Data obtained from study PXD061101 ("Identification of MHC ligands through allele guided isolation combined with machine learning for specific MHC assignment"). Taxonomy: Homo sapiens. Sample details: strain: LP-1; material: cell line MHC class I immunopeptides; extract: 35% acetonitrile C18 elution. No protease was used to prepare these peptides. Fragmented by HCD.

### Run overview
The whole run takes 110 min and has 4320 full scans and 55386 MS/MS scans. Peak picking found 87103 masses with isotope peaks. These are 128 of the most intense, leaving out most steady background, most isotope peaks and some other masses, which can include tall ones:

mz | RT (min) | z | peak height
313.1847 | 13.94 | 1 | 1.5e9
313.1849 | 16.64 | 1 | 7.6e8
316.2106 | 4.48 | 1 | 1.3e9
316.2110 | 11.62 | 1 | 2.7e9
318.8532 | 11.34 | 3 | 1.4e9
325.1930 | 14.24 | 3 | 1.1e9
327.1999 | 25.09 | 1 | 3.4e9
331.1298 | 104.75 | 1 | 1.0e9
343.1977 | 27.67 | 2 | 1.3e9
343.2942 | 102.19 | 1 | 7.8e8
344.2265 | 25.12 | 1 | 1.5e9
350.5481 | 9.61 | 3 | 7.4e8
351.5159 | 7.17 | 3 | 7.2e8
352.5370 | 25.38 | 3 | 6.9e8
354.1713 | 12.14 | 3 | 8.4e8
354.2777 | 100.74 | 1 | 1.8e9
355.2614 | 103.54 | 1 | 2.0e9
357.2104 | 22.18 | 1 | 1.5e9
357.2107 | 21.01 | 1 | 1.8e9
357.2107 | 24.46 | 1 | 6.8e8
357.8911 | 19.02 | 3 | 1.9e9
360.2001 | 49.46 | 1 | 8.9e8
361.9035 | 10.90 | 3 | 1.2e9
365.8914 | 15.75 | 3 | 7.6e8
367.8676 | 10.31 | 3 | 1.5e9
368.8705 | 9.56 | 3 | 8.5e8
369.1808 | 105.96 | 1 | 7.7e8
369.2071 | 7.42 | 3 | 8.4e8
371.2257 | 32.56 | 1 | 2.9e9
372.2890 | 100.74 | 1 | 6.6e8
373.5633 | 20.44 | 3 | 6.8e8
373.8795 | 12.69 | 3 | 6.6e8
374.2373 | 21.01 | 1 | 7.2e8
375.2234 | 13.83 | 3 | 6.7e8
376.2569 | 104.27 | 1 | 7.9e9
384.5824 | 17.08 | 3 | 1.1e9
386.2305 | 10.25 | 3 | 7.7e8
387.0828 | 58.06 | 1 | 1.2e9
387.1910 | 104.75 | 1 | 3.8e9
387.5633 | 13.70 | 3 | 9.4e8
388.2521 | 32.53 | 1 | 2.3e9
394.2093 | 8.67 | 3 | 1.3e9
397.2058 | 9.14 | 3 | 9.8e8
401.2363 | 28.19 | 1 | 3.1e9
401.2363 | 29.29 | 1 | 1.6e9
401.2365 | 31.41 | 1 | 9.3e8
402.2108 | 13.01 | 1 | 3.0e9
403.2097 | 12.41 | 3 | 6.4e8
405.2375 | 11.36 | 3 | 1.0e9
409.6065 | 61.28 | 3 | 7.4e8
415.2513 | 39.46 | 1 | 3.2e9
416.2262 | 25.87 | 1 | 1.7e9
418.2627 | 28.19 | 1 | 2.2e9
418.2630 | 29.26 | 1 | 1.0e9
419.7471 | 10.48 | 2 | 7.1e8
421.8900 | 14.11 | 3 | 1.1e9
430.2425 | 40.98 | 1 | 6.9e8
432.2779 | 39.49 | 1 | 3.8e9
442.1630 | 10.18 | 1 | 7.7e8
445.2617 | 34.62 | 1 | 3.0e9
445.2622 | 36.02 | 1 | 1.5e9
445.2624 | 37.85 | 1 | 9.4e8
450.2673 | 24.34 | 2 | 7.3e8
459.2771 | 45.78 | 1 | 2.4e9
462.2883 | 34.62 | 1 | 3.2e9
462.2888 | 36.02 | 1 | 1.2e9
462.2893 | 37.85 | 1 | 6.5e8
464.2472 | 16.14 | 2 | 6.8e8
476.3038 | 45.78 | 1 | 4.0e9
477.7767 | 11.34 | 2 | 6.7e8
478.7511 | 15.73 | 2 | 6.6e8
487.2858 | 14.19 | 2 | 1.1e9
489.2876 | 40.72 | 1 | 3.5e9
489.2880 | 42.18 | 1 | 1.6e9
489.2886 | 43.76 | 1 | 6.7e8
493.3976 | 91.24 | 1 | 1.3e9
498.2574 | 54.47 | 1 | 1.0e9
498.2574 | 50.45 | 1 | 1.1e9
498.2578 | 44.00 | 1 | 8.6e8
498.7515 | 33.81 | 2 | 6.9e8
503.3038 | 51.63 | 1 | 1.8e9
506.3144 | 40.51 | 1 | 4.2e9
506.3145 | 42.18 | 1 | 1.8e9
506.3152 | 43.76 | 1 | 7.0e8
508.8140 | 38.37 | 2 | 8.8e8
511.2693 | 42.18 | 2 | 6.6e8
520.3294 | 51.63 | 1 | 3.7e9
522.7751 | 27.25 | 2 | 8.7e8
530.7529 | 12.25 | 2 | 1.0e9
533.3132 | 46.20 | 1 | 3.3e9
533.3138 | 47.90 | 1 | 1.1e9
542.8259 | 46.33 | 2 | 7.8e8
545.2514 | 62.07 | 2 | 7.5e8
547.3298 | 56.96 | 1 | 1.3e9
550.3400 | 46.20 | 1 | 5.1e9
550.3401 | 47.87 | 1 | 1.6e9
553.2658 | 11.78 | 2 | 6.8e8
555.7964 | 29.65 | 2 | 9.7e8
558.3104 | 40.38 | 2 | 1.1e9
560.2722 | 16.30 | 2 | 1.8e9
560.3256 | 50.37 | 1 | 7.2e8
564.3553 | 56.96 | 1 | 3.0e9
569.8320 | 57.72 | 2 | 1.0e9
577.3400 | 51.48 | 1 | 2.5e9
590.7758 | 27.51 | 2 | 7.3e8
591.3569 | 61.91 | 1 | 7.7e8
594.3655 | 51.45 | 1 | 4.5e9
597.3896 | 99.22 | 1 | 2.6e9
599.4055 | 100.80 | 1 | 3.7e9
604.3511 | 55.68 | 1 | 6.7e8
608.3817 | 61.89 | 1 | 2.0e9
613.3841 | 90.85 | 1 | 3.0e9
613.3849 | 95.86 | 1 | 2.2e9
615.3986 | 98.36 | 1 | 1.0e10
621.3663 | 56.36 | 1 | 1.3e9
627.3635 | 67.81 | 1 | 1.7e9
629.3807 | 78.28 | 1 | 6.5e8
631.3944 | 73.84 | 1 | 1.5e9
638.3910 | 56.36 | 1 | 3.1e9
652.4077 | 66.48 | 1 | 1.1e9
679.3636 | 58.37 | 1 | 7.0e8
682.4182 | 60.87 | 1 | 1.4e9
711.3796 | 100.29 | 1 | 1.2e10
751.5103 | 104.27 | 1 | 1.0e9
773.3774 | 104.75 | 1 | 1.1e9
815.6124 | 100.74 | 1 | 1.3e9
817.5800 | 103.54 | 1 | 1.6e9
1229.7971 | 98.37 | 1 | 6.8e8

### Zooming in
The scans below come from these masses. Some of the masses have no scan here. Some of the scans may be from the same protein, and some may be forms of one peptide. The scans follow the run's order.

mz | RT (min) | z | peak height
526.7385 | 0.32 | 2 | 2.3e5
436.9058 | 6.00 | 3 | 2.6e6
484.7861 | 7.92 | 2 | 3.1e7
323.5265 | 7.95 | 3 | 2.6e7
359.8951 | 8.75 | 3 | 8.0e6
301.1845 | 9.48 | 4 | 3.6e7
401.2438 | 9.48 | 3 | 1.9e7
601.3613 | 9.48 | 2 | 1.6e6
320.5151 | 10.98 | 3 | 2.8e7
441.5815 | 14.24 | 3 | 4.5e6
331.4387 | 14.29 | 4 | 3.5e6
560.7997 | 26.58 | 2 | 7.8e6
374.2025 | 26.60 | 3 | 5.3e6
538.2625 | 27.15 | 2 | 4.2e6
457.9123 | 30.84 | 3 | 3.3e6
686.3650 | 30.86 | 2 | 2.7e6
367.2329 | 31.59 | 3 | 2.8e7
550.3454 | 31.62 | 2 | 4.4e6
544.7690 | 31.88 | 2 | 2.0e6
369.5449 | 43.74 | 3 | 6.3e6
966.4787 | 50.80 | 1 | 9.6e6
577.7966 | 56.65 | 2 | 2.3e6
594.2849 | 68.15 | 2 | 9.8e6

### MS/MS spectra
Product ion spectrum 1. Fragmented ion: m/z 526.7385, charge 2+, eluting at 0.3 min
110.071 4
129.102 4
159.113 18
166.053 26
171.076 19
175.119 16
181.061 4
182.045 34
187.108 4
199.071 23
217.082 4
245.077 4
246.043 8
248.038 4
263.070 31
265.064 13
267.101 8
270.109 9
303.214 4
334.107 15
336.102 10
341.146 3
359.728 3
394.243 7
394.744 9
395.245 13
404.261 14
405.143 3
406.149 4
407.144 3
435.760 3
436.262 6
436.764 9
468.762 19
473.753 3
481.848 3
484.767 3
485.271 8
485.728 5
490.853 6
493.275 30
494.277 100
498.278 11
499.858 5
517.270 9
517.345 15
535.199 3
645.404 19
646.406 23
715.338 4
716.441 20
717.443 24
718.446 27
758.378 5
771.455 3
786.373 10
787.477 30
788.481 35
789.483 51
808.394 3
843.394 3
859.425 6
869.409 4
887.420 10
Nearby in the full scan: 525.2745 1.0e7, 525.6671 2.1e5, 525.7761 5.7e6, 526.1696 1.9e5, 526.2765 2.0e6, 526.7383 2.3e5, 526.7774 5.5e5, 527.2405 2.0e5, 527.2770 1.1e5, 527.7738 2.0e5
Match: DETRVNATM(ox)
Certainty: 0.90
Peak labels:
m/z 166.053: y_1
m/z 267.101: y_2
m/z 808.394: y_7
m/z 245.077: b_2
m/z 715.338: b_6
m/z 786.373: b_7
m/z 887.420: b_8
m/z 869.409: b_8-H2O
m/z 217.082: a_2
m/z 758.378: a_7
m/z 859.425: a_8

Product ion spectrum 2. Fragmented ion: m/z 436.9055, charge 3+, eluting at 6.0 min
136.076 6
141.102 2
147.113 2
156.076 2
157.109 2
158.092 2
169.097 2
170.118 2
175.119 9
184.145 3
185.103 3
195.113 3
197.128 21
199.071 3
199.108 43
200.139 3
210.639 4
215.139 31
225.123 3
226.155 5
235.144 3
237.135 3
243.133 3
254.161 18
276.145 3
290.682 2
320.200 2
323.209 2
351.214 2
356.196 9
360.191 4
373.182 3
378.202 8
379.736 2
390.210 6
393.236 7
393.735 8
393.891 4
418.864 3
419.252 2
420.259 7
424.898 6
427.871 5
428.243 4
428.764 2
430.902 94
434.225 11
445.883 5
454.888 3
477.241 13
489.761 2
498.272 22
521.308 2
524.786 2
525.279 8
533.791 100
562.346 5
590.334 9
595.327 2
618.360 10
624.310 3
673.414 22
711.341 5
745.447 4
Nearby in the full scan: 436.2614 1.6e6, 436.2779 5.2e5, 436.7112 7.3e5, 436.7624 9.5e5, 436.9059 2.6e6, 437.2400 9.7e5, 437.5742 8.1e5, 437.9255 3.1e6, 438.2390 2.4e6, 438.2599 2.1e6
Match: EIAKRSFSSQR
Certainty: 0.75
Other candidates: ELAKRSFSSQR (prob. 0.25)
Peak labels (top candidate):
m/z 175.119: y_1
m/z 390.210: y_3
m/z 477.241: y_4
m/z 624.310: y_5
m/z 711.341: y_6
m/z 434.225: y_7(2+)
m/z 498.272: y_8(2+)
m/z 533.791: y_9(2+)
m/z 356.196: y_9(3+)
m/z 590.334: y_10(2+)
m/z 393.891: y_10(3+)
m/z 243.133: b_2
m/z 157.109: y_1-H2O
m/z 158.092: y_1-NH3
m/z 373.182: y_3-NH3
m/z 489.761: y_8-NH3(2+)
m/z 524.786: y_9-H2O(2+)
m/z 525.279: y_9-NH3(2+)
m/z 225.123: b_2-H2O
m/z 290.682: b_5-H2O(2+)
m/z 215.139: a_2
m/z 430.902: prec-H2O(3+)
m/z 200.139: int(AK)

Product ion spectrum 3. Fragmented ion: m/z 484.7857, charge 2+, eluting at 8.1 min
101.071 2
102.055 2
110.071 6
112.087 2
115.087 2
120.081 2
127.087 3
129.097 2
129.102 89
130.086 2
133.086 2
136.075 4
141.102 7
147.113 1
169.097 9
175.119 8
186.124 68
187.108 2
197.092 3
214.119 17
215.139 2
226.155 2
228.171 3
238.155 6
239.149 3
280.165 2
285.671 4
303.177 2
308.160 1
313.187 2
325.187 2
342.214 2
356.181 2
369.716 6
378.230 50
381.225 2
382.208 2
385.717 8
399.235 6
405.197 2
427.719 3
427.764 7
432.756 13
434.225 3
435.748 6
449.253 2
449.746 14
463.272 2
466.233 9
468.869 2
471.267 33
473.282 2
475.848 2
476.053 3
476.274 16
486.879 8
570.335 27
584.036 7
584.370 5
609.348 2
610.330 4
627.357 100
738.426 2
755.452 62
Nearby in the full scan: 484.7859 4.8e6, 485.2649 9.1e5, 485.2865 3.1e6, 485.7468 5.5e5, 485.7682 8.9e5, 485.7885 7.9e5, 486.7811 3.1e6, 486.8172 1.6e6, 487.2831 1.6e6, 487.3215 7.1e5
Match: NVKGPGLQR
Certainty: 0.99
Peak labels:
m/z 175.119: y_1
m/z 303.177: y_2
m/z 473.282: y_4
m/z 570.335: y_5
m/z 285.671: y_5(2+)
m/z 627.357: y_6
m/z 755.452: y_7
m/z 378.230: y_7(2+)
m/z 427.764: y_8(2+)
m/z 214.119: b_2
m/z 342.214: b_3
m/z 399.235: b_4
m/z 610.330: y_6-NH3
m/z 738.426: y_7-NH3
m/z 369.716: y_7-NH3(2+)
m/z 197.092: b_2-NH3
m/z 325.187: b_3-NH3
m/z 381.225: b_4-H2O
m/z 382.208: b_4-NH3
m/z 186.124: a_2
m/z 476.274: prec-NH3(2+)
m/z 228.171: int(VK)
m/z 101.071: immonium Q
m/z 112.087: immonium R-NH3

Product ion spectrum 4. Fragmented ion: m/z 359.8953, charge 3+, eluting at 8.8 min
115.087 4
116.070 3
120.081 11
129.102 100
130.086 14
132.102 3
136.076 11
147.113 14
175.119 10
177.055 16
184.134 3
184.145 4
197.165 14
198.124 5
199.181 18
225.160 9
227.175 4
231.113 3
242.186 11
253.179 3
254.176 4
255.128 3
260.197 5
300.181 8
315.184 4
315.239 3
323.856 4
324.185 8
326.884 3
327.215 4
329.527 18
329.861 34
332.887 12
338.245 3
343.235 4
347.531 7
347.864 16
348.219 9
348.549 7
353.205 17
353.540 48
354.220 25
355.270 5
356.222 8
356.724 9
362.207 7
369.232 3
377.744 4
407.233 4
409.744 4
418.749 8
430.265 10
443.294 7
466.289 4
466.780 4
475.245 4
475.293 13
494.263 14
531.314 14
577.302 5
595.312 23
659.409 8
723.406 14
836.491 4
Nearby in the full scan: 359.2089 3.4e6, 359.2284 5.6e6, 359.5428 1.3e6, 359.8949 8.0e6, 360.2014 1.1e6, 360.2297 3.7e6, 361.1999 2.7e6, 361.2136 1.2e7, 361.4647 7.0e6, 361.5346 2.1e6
Match: KLLKTSM(ox)LK
Certainty: 0.99
Peak labels:
m/z 147.113: y_1
m/z 260.197: y_2
m/z 407.233: y_3
m/z 494.263: y_4
m/z 595.312: y_5
m/z 723.406: y_6
m/z 362.207: y_6(2+)
m/z 836.491: y_7
m/z 418.749: y_7(2+)
m/z 475.293: y_8(2+)
m/z 242.186: b_2
m/z 355.270: b_3
m/z 409.744: b_7(2+)
m/z 466.289: b_8(2+)
m/z 129.102: y_1-H2O
m/z 130.086: y_1-NH3
m/z 343.235: y_3-CH4SO
m/z 430.265: y_4-CH4SO
m/z 531.314: y_5-CH4SO
m/z 577.302: y_5-H2O
m/z 659.409: y_6-CH4SO
m/z 353.205: y_6-H2O(2+)
m/z 443.294: y_8-CH4SO(2+)
m/z 466.780: y_8-NH3(2+)
m/z 225.160: b_2-NH3
m/z 338.245: b_3-NH3
m/z 354.220: prec-NH3(3+)

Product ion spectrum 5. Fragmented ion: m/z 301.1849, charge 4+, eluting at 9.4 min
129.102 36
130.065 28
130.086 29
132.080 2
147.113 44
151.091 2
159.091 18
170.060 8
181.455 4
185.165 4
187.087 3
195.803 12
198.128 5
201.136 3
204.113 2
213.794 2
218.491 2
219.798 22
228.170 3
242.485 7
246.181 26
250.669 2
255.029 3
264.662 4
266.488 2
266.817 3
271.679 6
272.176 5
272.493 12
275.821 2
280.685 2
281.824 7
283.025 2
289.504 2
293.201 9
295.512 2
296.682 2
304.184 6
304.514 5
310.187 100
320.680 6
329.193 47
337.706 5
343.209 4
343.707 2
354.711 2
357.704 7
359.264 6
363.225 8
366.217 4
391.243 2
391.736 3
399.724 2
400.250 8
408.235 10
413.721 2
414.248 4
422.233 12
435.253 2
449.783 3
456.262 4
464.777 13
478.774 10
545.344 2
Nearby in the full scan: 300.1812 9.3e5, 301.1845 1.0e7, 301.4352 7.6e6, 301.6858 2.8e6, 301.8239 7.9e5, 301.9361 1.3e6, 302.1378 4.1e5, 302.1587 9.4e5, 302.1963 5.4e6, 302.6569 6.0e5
Match: RTKRDWLVK
Certainty: 0.99
Peak labels:
m/z 147.113: y_1
m/z 246.181: y_2
m/z 359.264: y_3
m/z 545.344: y_4
m/z 271.679: b_4(2+)
m/z 181.455: b_4(3+)
m/z 329.193: b_5(2+)
m/z 219.798: b_5(3+)
m/z 422.233: b_6(2+)
m/z 281.824: b_6(3+)
m/z 478.774: b_7(2+)
m/z 129.102: y_1-H2O
m/z 130.086: y_1-NH3
m/z 228.170: y_2-H2O
m/z 264.662: y_4-NH3(2+)
m/z 320.680: b_5-NH3(2+)
m/z 413.721: b_6-NH3(2+)
m/z 296.682: prec-H2O(4+)
m/z 159.091: immonium W

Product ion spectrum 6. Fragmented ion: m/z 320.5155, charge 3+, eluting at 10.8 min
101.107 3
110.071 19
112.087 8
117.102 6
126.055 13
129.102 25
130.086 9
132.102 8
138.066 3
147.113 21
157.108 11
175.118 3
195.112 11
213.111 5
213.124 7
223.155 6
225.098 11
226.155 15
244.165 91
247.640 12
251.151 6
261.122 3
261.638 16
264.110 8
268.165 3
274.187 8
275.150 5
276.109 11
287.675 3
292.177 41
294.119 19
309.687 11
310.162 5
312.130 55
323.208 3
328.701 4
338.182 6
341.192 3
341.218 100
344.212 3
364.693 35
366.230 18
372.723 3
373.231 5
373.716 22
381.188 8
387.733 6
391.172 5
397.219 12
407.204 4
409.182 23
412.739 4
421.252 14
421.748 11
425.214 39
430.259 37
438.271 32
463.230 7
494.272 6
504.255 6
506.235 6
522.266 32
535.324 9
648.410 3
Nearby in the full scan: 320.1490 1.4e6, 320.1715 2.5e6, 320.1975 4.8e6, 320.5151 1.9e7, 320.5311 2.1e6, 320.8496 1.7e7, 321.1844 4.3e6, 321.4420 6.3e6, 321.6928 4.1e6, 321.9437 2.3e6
Match: SSHLPPPPK
Certainty: 0.99
Peak labels:
m/z 147.113: y_1
m/z 244.165: y_2
m/z 341.218: y_3
m/z 438.271: y_4
m/z 535.324: y_5
m/z 268.165: y_5(2+)
m/z 648.410: y_6
m/z 312.130: b_3
m/z 425.214: b_4
m/z 213.111: b_4(2+)
m/z 522.266: b_5
m/z 261.638: b_5(2+)
m/z 310.162: b_6(2+)
m/z 129.102: y_1-H2O
m/z 130.086: y_1-NH3
m/z 226.155: y_2-H2O
m/z 323.208: y_3-H2O
m/z 294.119: b_3-H2O
m/z 407.204: b_4-H2O
m/z 504.255: b_5-H2O
m/z 397.219: a_4
m/z 494.272: a_5
m/z 195.112: int(PP)
m/z 223.155: int(HL-CO)
m/z 225.098: int(SH)
m/z 251.151: int(HL)
m/z 338.182: int(SHL)
m/z 101.107: immonium K
m/z 110.071: immonium H

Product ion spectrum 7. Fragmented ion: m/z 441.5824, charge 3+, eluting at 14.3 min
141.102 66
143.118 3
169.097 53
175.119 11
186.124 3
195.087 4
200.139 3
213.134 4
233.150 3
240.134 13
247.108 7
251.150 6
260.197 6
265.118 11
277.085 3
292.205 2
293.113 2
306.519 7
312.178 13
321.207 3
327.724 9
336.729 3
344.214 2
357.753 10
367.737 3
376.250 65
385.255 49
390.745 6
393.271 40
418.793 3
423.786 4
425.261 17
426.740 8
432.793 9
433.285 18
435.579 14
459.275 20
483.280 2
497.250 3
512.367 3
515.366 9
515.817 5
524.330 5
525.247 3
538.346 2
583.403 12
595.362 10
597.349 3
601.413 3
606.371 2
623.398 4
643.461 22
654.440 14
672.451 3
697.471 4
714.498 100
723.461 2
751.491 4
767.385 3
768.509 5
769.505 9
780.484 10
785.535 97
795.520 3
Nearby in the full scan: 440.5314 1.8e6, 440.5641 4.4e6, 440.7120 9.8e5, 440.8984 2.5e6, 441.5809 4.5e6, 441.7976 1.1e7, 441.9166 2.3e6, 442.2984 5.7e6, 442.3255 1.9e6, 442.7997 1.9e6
Match: EYLHGKGIIHR
Certainty: 0.99
Peak labels:
m/z 175.119: y_1
m/z 312.178: y_2
m/z 425.261: y_3
m/z 213.134: y_3(2+)
m/z 538.346: y_4
m/z 595.362: y_5
m/z 723.461: y_6
m/z 780.484: y_7
m/z 390.745: y_7(2+)
m/z 459.275: y_8(2+)
m/z 306.519: y_8(3+)
m/z 515.817: y_9(2+)
m/z 344.214: y_9(3+)
m/z 597.349: y_10(2+)
m/z 293.113: b_2
m/z 525.247: b_4-H2O
m/z 767.385: b_7-H2O
m/z 265.118: a_2
m/z 435.579: prec-H2O(3+)
Looks chimeric with: PAAKRVKL (2+, m/z 441.80): b_2 169.097, b_3 240.134, y_2 260.197, y_4 515.366, b_5 524.330, b_6 623.398, y_5 643.461, y_6 714.498, b_7 751.491, y_7 785.535

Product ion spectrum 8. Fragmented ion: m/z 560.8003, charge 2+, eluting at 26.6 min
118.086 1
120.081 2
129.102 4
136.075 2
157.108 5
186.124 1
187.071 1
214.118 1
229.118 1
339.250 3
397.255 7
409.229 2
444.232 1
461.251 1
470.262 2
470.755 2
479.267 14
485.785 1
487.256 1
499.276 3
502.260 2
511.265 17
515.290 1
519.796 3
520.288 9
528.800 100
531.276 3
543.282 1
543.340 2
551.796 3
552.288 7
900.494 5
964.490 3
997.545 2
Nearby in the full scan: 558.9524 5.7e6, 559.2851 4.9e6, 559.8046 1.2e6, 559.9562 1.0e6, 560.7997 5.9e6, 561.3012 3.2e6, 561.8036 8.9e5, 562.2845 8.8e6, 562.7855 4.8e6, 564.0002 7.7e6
Match: RPIM(ox)FRGEV
Certainty: 0.90
Peak labels:
m/z 118.086: y_1
m/z 964.490: y_8
m/z 409.229: b_6(2+)
m/z 502.260: b_8(2+)
m/z 229.118: y_2-H2O
m/z 900.494: y_8-CH4SO
m/z 339.250: a_3
m/z 528.800: prec-CH4SO(2+)
m/z 551.796: prec-H2O(2+)
m/z 552.288: prec-NH3(2+)
m/z 120.081: immonium F

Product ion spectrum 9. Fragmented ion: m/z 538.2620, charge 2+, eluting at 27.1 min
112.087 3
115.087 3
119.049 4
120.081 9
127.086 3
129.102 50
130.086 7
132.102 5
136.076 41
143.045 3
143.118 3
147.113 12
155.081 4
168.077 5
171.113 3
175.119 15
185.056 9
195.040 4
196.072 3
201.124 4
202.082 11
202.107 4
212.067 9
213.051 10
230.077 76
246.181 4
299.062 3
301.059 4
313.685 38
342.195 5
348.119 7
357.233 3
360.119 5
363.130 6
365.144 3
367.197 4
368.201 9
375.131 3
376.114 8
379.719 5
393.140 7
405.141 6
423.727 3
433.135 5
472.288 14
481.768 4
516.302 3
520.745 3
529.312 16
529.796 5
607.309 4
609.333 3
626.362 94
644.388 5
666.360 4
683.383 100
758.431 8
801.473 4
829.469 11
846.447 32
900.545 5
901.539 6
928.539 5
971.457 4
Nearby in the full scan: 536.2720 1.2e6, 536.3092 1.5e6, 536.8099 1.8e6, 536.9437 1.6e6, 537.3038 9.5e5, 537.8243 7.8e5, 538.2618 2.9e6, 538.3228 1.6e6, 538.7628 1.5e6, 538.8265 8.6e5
Match: DNYGPGPSLR
Certainty: 0.99
Peak labels:
m/z 175.119: y_1
m/z 472.288: y_4
m/z 529.312: y_5
m/z 626.362: y_6
m/z 313.685: y_6(2+)
m/z 683.383: y_7
m/z 342.195: y_7(2+)
m/z 846.447: y_8
m/z 423.727: y_8(2+)
m/z 230.077: b_2
m/z 393.140: b_3
m/z 609.333: y_6-NH3
m/z 666.360: y_7-NH3
m/z 212.067: b_2-H2O
m/z 213.051: b_2-NH3
m/z 375.131: b_3-H2O
m/z 376.114: b_3-NH3
m/z 433.135: b_4-NH3
m/z 202.082: a_2
m/z 365.144: a_3
m/z 127.086: int(GP-CO)
m/z 155.081: int(GP)
m/z 201.124: int(SL)
m/z 112.087: immonium R-NH3
m/z 136.076: immonium Y

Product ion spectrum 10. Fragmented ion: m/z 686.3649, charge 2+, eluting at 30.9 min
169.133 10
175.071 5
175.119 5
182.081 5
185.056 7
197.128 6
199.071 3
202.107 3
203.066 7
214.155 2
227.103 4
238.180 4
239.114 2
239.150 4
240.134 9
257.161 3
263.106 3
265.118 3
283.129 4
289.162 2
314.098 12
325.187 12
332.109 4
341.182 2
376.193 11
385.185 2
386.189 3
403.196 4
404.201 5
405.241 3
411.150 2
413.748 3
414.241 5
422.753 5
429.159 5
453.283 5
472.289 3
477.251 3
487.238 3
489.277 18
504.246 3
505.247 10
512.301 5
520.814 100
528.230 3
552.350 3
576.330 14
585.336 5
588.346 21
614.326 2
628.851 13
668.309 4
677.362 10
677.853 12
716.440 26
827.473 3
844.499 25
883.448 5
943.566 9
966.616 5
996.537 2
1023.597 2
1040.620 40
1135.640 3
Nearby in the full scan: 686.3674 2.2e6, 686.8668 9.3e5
Match: DSEPVQKVLSNR
Certainty: 0.99
Peak labels:
m/z 175.119: y_1
m/z 289.162: y_2
m/z 376.193: y_3
m/z 489.277: y_4
m/z 588.346: y_5
m/z 716.440: y_6
m/z 844.499: y_7
m/z 422.753: y_7(2+)
m/z 943.566: y_8
m/z 472.289: y_8(2+)
m/z 1040.620: y_9
m/z 520.814: y_9(2+)
m/z 585.336: y_10(2+)
m/z 628.851: y_11(2+)
m/z 203.066: b_2
m/z 332.109: b_3
m/z 429.159: b_4
m/z 528.230: b_5
m/z 883.448: b_8
m/z 996.537: b_9
m/z 827.473: y_7-NH3
m/z 413.748: y_7-H2O(2+)
m/z 414.241: y_7-NH3(2+)
m/z 1023.597: y_9-NH3
m/z 512.301: y_9-NH3(2+)
m/z 576.330: y_10-H2O(2+)
m/z 185.056: b_2-H2O
m/z 314.098: b_3-H2O
m/z 411.150: b_4-H2O
m/z 175.071: a_2
m/z 677.362: prec-H2O(2+)
m/z 677.853: prec-NH3(2+)
m/z 169.133: int(PV-CO)
m/z 197.128: int(PV)
m/z 227.103: int(EP)
m/z 257.161: int(QK)
m/z 325.187: int(PVQ)
m/z 453.283: int(PVQK)
m/z 552.350: int(PVQKV)

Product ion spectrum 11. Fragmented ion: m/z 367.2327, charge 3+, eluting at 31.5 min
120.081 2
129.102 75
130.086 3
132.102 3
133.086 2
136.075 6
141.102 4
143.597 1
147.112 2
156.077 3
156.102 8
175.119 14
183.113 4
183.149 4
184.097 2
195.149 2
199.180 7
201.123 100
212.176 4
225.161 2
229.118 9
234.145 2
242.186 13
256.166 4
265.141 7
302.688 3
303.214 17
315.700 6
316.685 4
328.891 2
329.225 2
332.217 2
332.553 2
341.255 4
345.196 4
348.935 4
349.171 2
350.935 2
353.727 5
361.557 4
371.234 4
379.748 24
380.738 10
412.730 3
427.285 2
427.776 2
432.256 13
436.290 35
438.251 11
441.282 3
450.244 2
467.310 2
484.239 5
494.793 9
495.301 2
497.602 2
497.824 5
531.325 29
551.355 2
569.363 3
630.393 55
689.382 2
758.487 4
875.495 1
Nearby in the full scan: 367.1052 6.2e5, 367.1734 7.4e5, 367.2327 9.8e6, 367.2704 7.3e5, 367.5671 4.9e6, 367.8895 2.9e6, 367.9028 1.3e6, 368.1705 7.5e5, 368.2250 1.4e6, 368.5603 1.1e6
Match: DILKVVEKR
Certainty: 0.99
Peak labels:
m/z 175.119: y_1
m/z 303.214: y_2
m/z 432.256: y_3
m/z 531.325: y_4
m/z 630.393: y_5
m/z 315.700: y_5(2+)
m/z 758.487: y_6
m/z 379.748: y_6(2+)
m/z 436.290: y_7(2+)
m/z 328.891: y_8(3+)
m/z 229.118: b_2
m/z 569.363: b_5
m/z 143.597: y_2-NH3(2+)
m/z 371.234: y_6-NH3(2+)
m/z 427.285: y_7-H2O(2+)
m/z 427.776: y_7-NH3(2+)
m/z 551.355: b_5-H2O
m/z 201.123: a_2
m/z 361.557: prec-NH3(3+)
m/z 242.186: int(LK)
m/z 341.255: int(LKV)
m/z 329.225: y_8(3+) 13C

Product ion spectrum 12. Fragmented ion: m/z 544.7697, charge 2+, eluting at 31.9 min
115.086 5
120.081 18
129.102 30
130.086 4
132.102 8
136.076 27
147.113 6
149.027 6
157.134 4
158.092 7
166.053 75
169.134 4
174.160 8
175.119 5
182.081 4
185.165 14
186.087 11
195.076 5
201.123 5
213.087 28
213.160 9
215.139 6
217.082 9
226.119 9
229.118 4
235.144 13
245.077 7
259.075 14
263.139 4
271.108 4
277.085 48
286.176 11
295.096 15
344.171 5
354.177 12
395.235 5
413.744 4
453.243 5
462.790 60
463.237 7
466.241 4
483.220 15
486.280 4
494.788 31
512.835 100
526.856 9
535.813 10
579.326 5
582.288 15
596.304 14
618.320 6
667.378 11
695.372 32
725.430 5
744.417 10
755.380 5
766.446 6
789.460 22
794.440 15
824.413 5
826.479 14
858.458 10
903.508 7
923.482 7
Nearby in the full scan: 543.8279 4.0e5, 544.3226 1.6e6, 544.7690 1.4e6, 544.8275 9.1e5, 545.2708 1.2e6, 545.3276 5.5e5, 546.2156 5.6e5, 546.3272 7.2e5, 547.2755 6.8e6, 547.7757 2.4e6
Match: VPQQELVEM(ox)
Certainty: 0.99
Peak labels:
m/z 166.053: y_1
m/z 295.096: y_2
m/z 453.243: b_4
m/z 582.288: b_5
m/z 695.372: b_6
m/z 794.440: b_7
m/z 923.482: b_8
m/z 277.085: y_2-H2O
m/z 169.134: a_2
m/z 667.378: a_6
m/z 766.446: a_7
m/z 354.177: int(PQQ)
m/z 483.220: int(PQQE)
m/z 596.304: int(PQQEL)
Looks chimeric with: NANPLIYQR (2+, m/z 544.80): y_1 175.119, b_2 186.087, y_3 466.241, y_4 579.326, y_6 789.460, y_7 903.508

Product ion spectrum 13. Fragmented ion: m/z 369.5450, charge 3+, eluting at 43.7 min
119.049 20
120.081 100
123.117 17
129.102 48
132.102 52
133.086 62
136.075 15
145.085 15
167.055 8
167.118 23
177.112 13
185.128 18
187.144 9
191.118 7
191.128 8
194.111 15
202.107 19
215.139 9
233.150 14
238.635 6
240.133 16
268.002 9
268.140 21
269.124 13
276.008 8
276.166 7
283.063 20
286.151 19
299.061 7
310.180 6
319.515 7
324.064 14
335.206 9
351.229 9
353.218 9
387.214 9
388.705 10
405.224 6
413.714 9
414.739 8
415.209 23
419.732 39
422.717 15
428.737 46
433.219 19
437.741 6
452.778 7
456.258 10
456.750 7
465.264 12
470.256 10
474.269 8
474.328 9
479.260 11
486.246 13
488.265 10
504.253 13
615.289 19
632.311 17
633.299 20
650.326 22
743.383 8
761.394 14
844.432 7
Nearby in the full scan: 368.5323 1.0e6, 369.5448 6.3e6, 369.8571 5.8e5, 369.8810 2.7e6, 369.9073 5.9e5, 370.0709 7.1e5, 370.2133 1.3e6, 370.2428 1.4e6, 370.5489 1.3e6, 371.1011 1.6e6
Match: ERFAEKLTL
Certainty: 0.99
Peak labels:
m/z 132.102: y_1
m/z 233.150: y_2
m/z 474.328: y_4
m/z 286.151: b_2
m/z 433.219: b_3
m/z 504.253: b_4
m/z 633.299: b_5
m/z 761.394: b_6
m/z 437.741: b_7(2+)
m/z 488.265: b_8(2+)
m/z 215.139: y_2-H2O
m/z 268.140: b_2-H2O
m/z 269.124: b_2-NH3
m/z 415.209: b_3-H2O
m/z 486.246: b_4-H2O
m/z 615.289: b_5-H2O
m/z 743.383: b_6-H2O
m/z 428.737: b_7-H2O(2+)
m/z 479.260: b_8-H2O(2+)
m/z 405.224: a_3
m/z 120.081: immonium F

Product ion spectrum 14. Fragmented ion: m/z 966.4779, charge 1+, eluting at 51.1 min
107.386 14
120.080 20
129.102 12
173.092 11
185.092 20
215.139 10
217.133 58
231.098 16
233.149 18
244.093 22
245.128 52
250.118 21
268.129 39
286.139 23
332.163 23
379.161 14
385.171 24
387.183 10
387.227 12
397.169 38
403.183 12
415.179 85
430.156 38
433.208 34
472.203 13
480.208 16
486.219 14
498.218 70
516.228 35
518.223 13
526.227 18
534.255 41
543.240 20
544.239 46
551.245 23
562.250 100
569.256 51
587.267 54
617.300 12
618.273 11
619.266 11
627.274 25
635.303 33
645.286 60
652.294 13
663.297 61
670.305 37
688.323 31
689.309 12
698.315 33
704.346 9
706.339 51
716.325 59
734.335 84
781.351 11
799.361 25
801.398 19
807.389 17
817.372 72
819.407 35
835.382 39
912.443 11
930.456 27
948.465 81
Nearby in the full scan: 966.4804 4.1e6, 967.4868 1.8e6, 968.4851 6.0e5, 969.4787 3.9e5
Match: FPSTETATL
Certainty: 0.99
Peak labels:
m/z 233.149: y_2
m/z 819.407: y_8
m/z 245.128: b_2
m/z 332.163: b_3
m/z 433.208: b_4
m/z 562.250: b_5
m/z 663.297: b_6
m/z 734.335: b_7
m/z 835.382: b_8
m/z 215.139: y_2-H2O
m/z 387.227: y_4-H2O
m/z 704.346: y_7-H2O
m/z 801.398: y_8-H2O
m/z 544.239: b_5-H2O
m/z 645.286: b_6-H2O
m/z 716.325: b_7-H2O
m/z 817.372: b_8-H2O
m/z 217.133: a_2
m/z 534.255: a_5
m/z 635.303: a_6
m/z 706.339: a_7
m/z 807.389: a_8
m/z 948.465: prec-H2O
m/z 173.092: int(TA)
m/z 185.092: int(PS)
m/z 231.098: int(TE)
m/z 268.129: int(PST-H2O)
m/z 286.139: int(PST)
m/z 403.183: int(TETA)
m/z 415.179: int(PSTE)
m/z 516.228: int(PSTET)
m/z 587.267: int(PSTETA)
m/z 120.080: immonium F

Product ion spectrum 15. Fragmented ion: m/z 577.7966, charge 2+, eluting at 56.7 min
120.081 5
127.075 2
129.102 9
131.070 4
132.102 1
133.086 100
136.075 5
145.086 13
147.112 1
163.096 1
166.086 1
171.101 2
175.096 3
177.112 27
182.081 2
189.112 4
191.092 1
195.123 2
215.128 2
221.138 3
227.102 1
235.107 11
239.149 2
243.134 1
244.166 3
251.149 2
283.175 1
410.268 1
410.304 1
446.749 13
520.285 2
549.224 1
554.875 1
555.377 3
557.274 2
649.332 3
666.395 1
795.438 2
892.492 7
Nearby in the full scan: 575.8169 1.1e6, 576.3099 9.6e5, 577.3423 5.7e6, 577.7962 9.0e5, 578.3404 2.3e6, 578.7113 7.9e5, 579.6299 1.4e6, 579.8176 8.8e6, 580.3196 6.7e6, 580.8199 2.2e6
Match: DFPEKFFPK
Certainty: 0.99
Peak labels:
m/z 147.112: y_1
m/z 244.166: y_2
m/z 666.395: y_5
m/z 795.438: y_6
m/z 892.492: y_7
m/z 446.749: y_7(2+)
m/z 520.285: y_8(2+)
m/z 129.102: y_1-H2O
m/z 235.107: a_2
m/z 120.081: immonium F

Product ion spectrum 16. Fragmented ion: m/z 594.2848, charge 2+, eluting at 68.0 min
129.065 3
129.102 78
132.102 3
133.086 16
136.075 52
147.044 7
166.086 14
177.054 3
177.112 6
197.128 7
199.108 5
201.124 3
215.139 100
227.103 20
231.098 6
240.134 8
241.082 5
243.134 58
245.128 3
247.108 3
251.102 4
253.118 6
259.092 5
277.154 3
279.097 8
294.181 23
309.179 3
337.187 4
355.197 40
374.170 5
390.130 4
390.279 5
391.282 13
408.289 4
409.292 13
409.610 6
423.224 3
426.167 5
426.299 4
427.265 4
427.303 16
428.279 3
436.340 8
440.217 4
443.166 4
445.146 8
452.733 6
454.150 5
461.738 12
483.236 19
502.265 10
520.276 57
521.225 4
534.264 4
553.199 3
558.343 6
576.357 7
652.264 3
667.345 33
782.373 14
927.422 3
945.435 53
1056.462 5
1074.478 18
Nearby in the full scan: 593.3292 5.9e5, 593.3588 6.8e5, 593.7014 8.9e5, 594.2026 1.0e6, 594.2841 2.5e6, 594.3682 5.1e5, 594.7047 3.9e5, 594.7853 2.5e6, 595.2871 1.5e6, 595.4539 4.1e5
Match: LEYDFPEKF
Certainty: 0.99
Peak labels:
m/z 166.086: y_1
m/z 294.181: y_2
m/z 423.224: y_3
m/z 520.276: y_4
m/z 667.345: y_5
m/z 782.373: y_6
m/z 945.435: y_7
m/z 1074.478: y_8
m/z 243.134: b_2
m/z 521.225: b_4
m/z 277.154: y_2-NH3
m/z 502.265: y_4-H2O
m/z 927.422: y_7-H2O
m/z 1056.462: y_8-H2O
m/z 215.139: a_2
m/z 199.108: int(PE-CO)
m/z 227.103: int(PE)
m/z 245.128: int(FP)
m/z 251.102: int(YD-CO)
m/z 279.097: int(YD)
m/z 337.187: int(PEK-H2O)
m/z 355.197: int(PEK)
m/z 374.170: int(FPE)
m/z 426.167: int(YDF)
m/z 136.075: immonium Y

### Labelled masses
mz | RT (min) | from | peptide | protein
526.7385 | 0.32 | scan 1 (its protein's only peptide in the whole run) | DETRVNATM(ox) | UBE4B (rests on one peptide)
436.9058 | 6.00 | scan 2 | EIAKRSFSSQR (I or L uncertain) | PRRC2C (or a close relative)
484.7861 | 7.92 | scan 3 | NVKGPGLQR | OPA1
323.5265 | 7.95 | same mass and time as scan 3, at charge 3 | NVKGPGLQR | OPA1
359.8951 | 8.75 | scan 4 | KLLKTSM(ox)LK | OPA1
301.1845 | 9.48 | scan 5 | RTKRDWLVK | MCL1
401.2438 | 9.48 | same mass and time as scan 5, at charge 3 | RTKRDWLVK | MCL1
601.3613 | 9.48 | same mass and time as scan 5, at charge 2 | RTKRDWLVK | MCL1
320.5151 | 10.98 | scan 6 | SSHLPPPPK | PRRC2C
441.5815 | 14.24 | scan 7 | EYLHGKGIIHR | PDPK1 (or a close relative)
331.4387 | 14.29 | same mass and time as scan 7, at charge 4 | EYLHGKGIIHR | PDPK1 (or a close relative)
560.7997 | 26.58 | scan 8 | RPIM(ox)FRGEV | G3BP1
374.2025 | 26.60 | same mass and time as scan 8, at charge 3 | RPIM(ox)FRGEV | G3BP1
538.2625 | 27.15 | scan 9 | DNYGPGPSLR | PRRC2C
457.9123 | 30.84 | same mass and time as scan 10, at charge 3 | DSEPVQKVLSNR | G3BP1
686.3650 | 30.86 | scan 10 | DSEPVQKVLSNR | G3BP1
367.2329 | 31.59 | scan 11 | DILKVVEKR | PRRC2C
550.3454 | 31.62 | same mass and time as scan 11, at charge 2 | DILKVVEKR | PRRC2C
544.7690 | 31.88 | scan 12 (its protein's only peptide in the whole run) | VPQQELVEM(ox) | SCNN1B (rests on one peptide)
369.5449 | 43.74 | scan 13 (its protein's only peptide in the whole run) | ERFAEKLTL | BTG3 (rests on one peptide)
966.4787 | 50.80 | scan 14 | FPSTETATL | PRRC2C
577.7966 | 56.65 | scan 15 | DFPEKFFPK | PDPK1 (or a close relative)
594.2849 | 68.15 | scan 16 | LEYDFPEKF | PDPK1 (or a close relative)

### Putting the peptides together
- Scans 2, 6, 9, 11 and 14: 5 peptides of Protein PRRC2C (PRRC2C, Q9Y520). These scans cover residues 162-171, 212-220, 403-411, 1087-1095 and 1537-1547 of its 2896 residues. 1 of the peptides could also come from a close relative.
- Scans 3 and 4: 2 peptides of Dynamin-like GTPase OPA1, mitochondrial (OPA1, O60313). These scans cover residues 385-393 and 527-535 of its 960 residues.
- Scans 7, 15 and 16: 3 peptides of 3-phosphoinositide-dependent protein kinase 1 (PDPK1, O15530). These scans cover residues 194-204 and 297-308 of its 556 residues. Each could also come from a close relative.
- Scans 8 and 10: 2 peptides of Ras GTPase-activating protein-binding protein 1 (G3BP1, Q13283). These scans cover residues 387-406 of its 466 residues.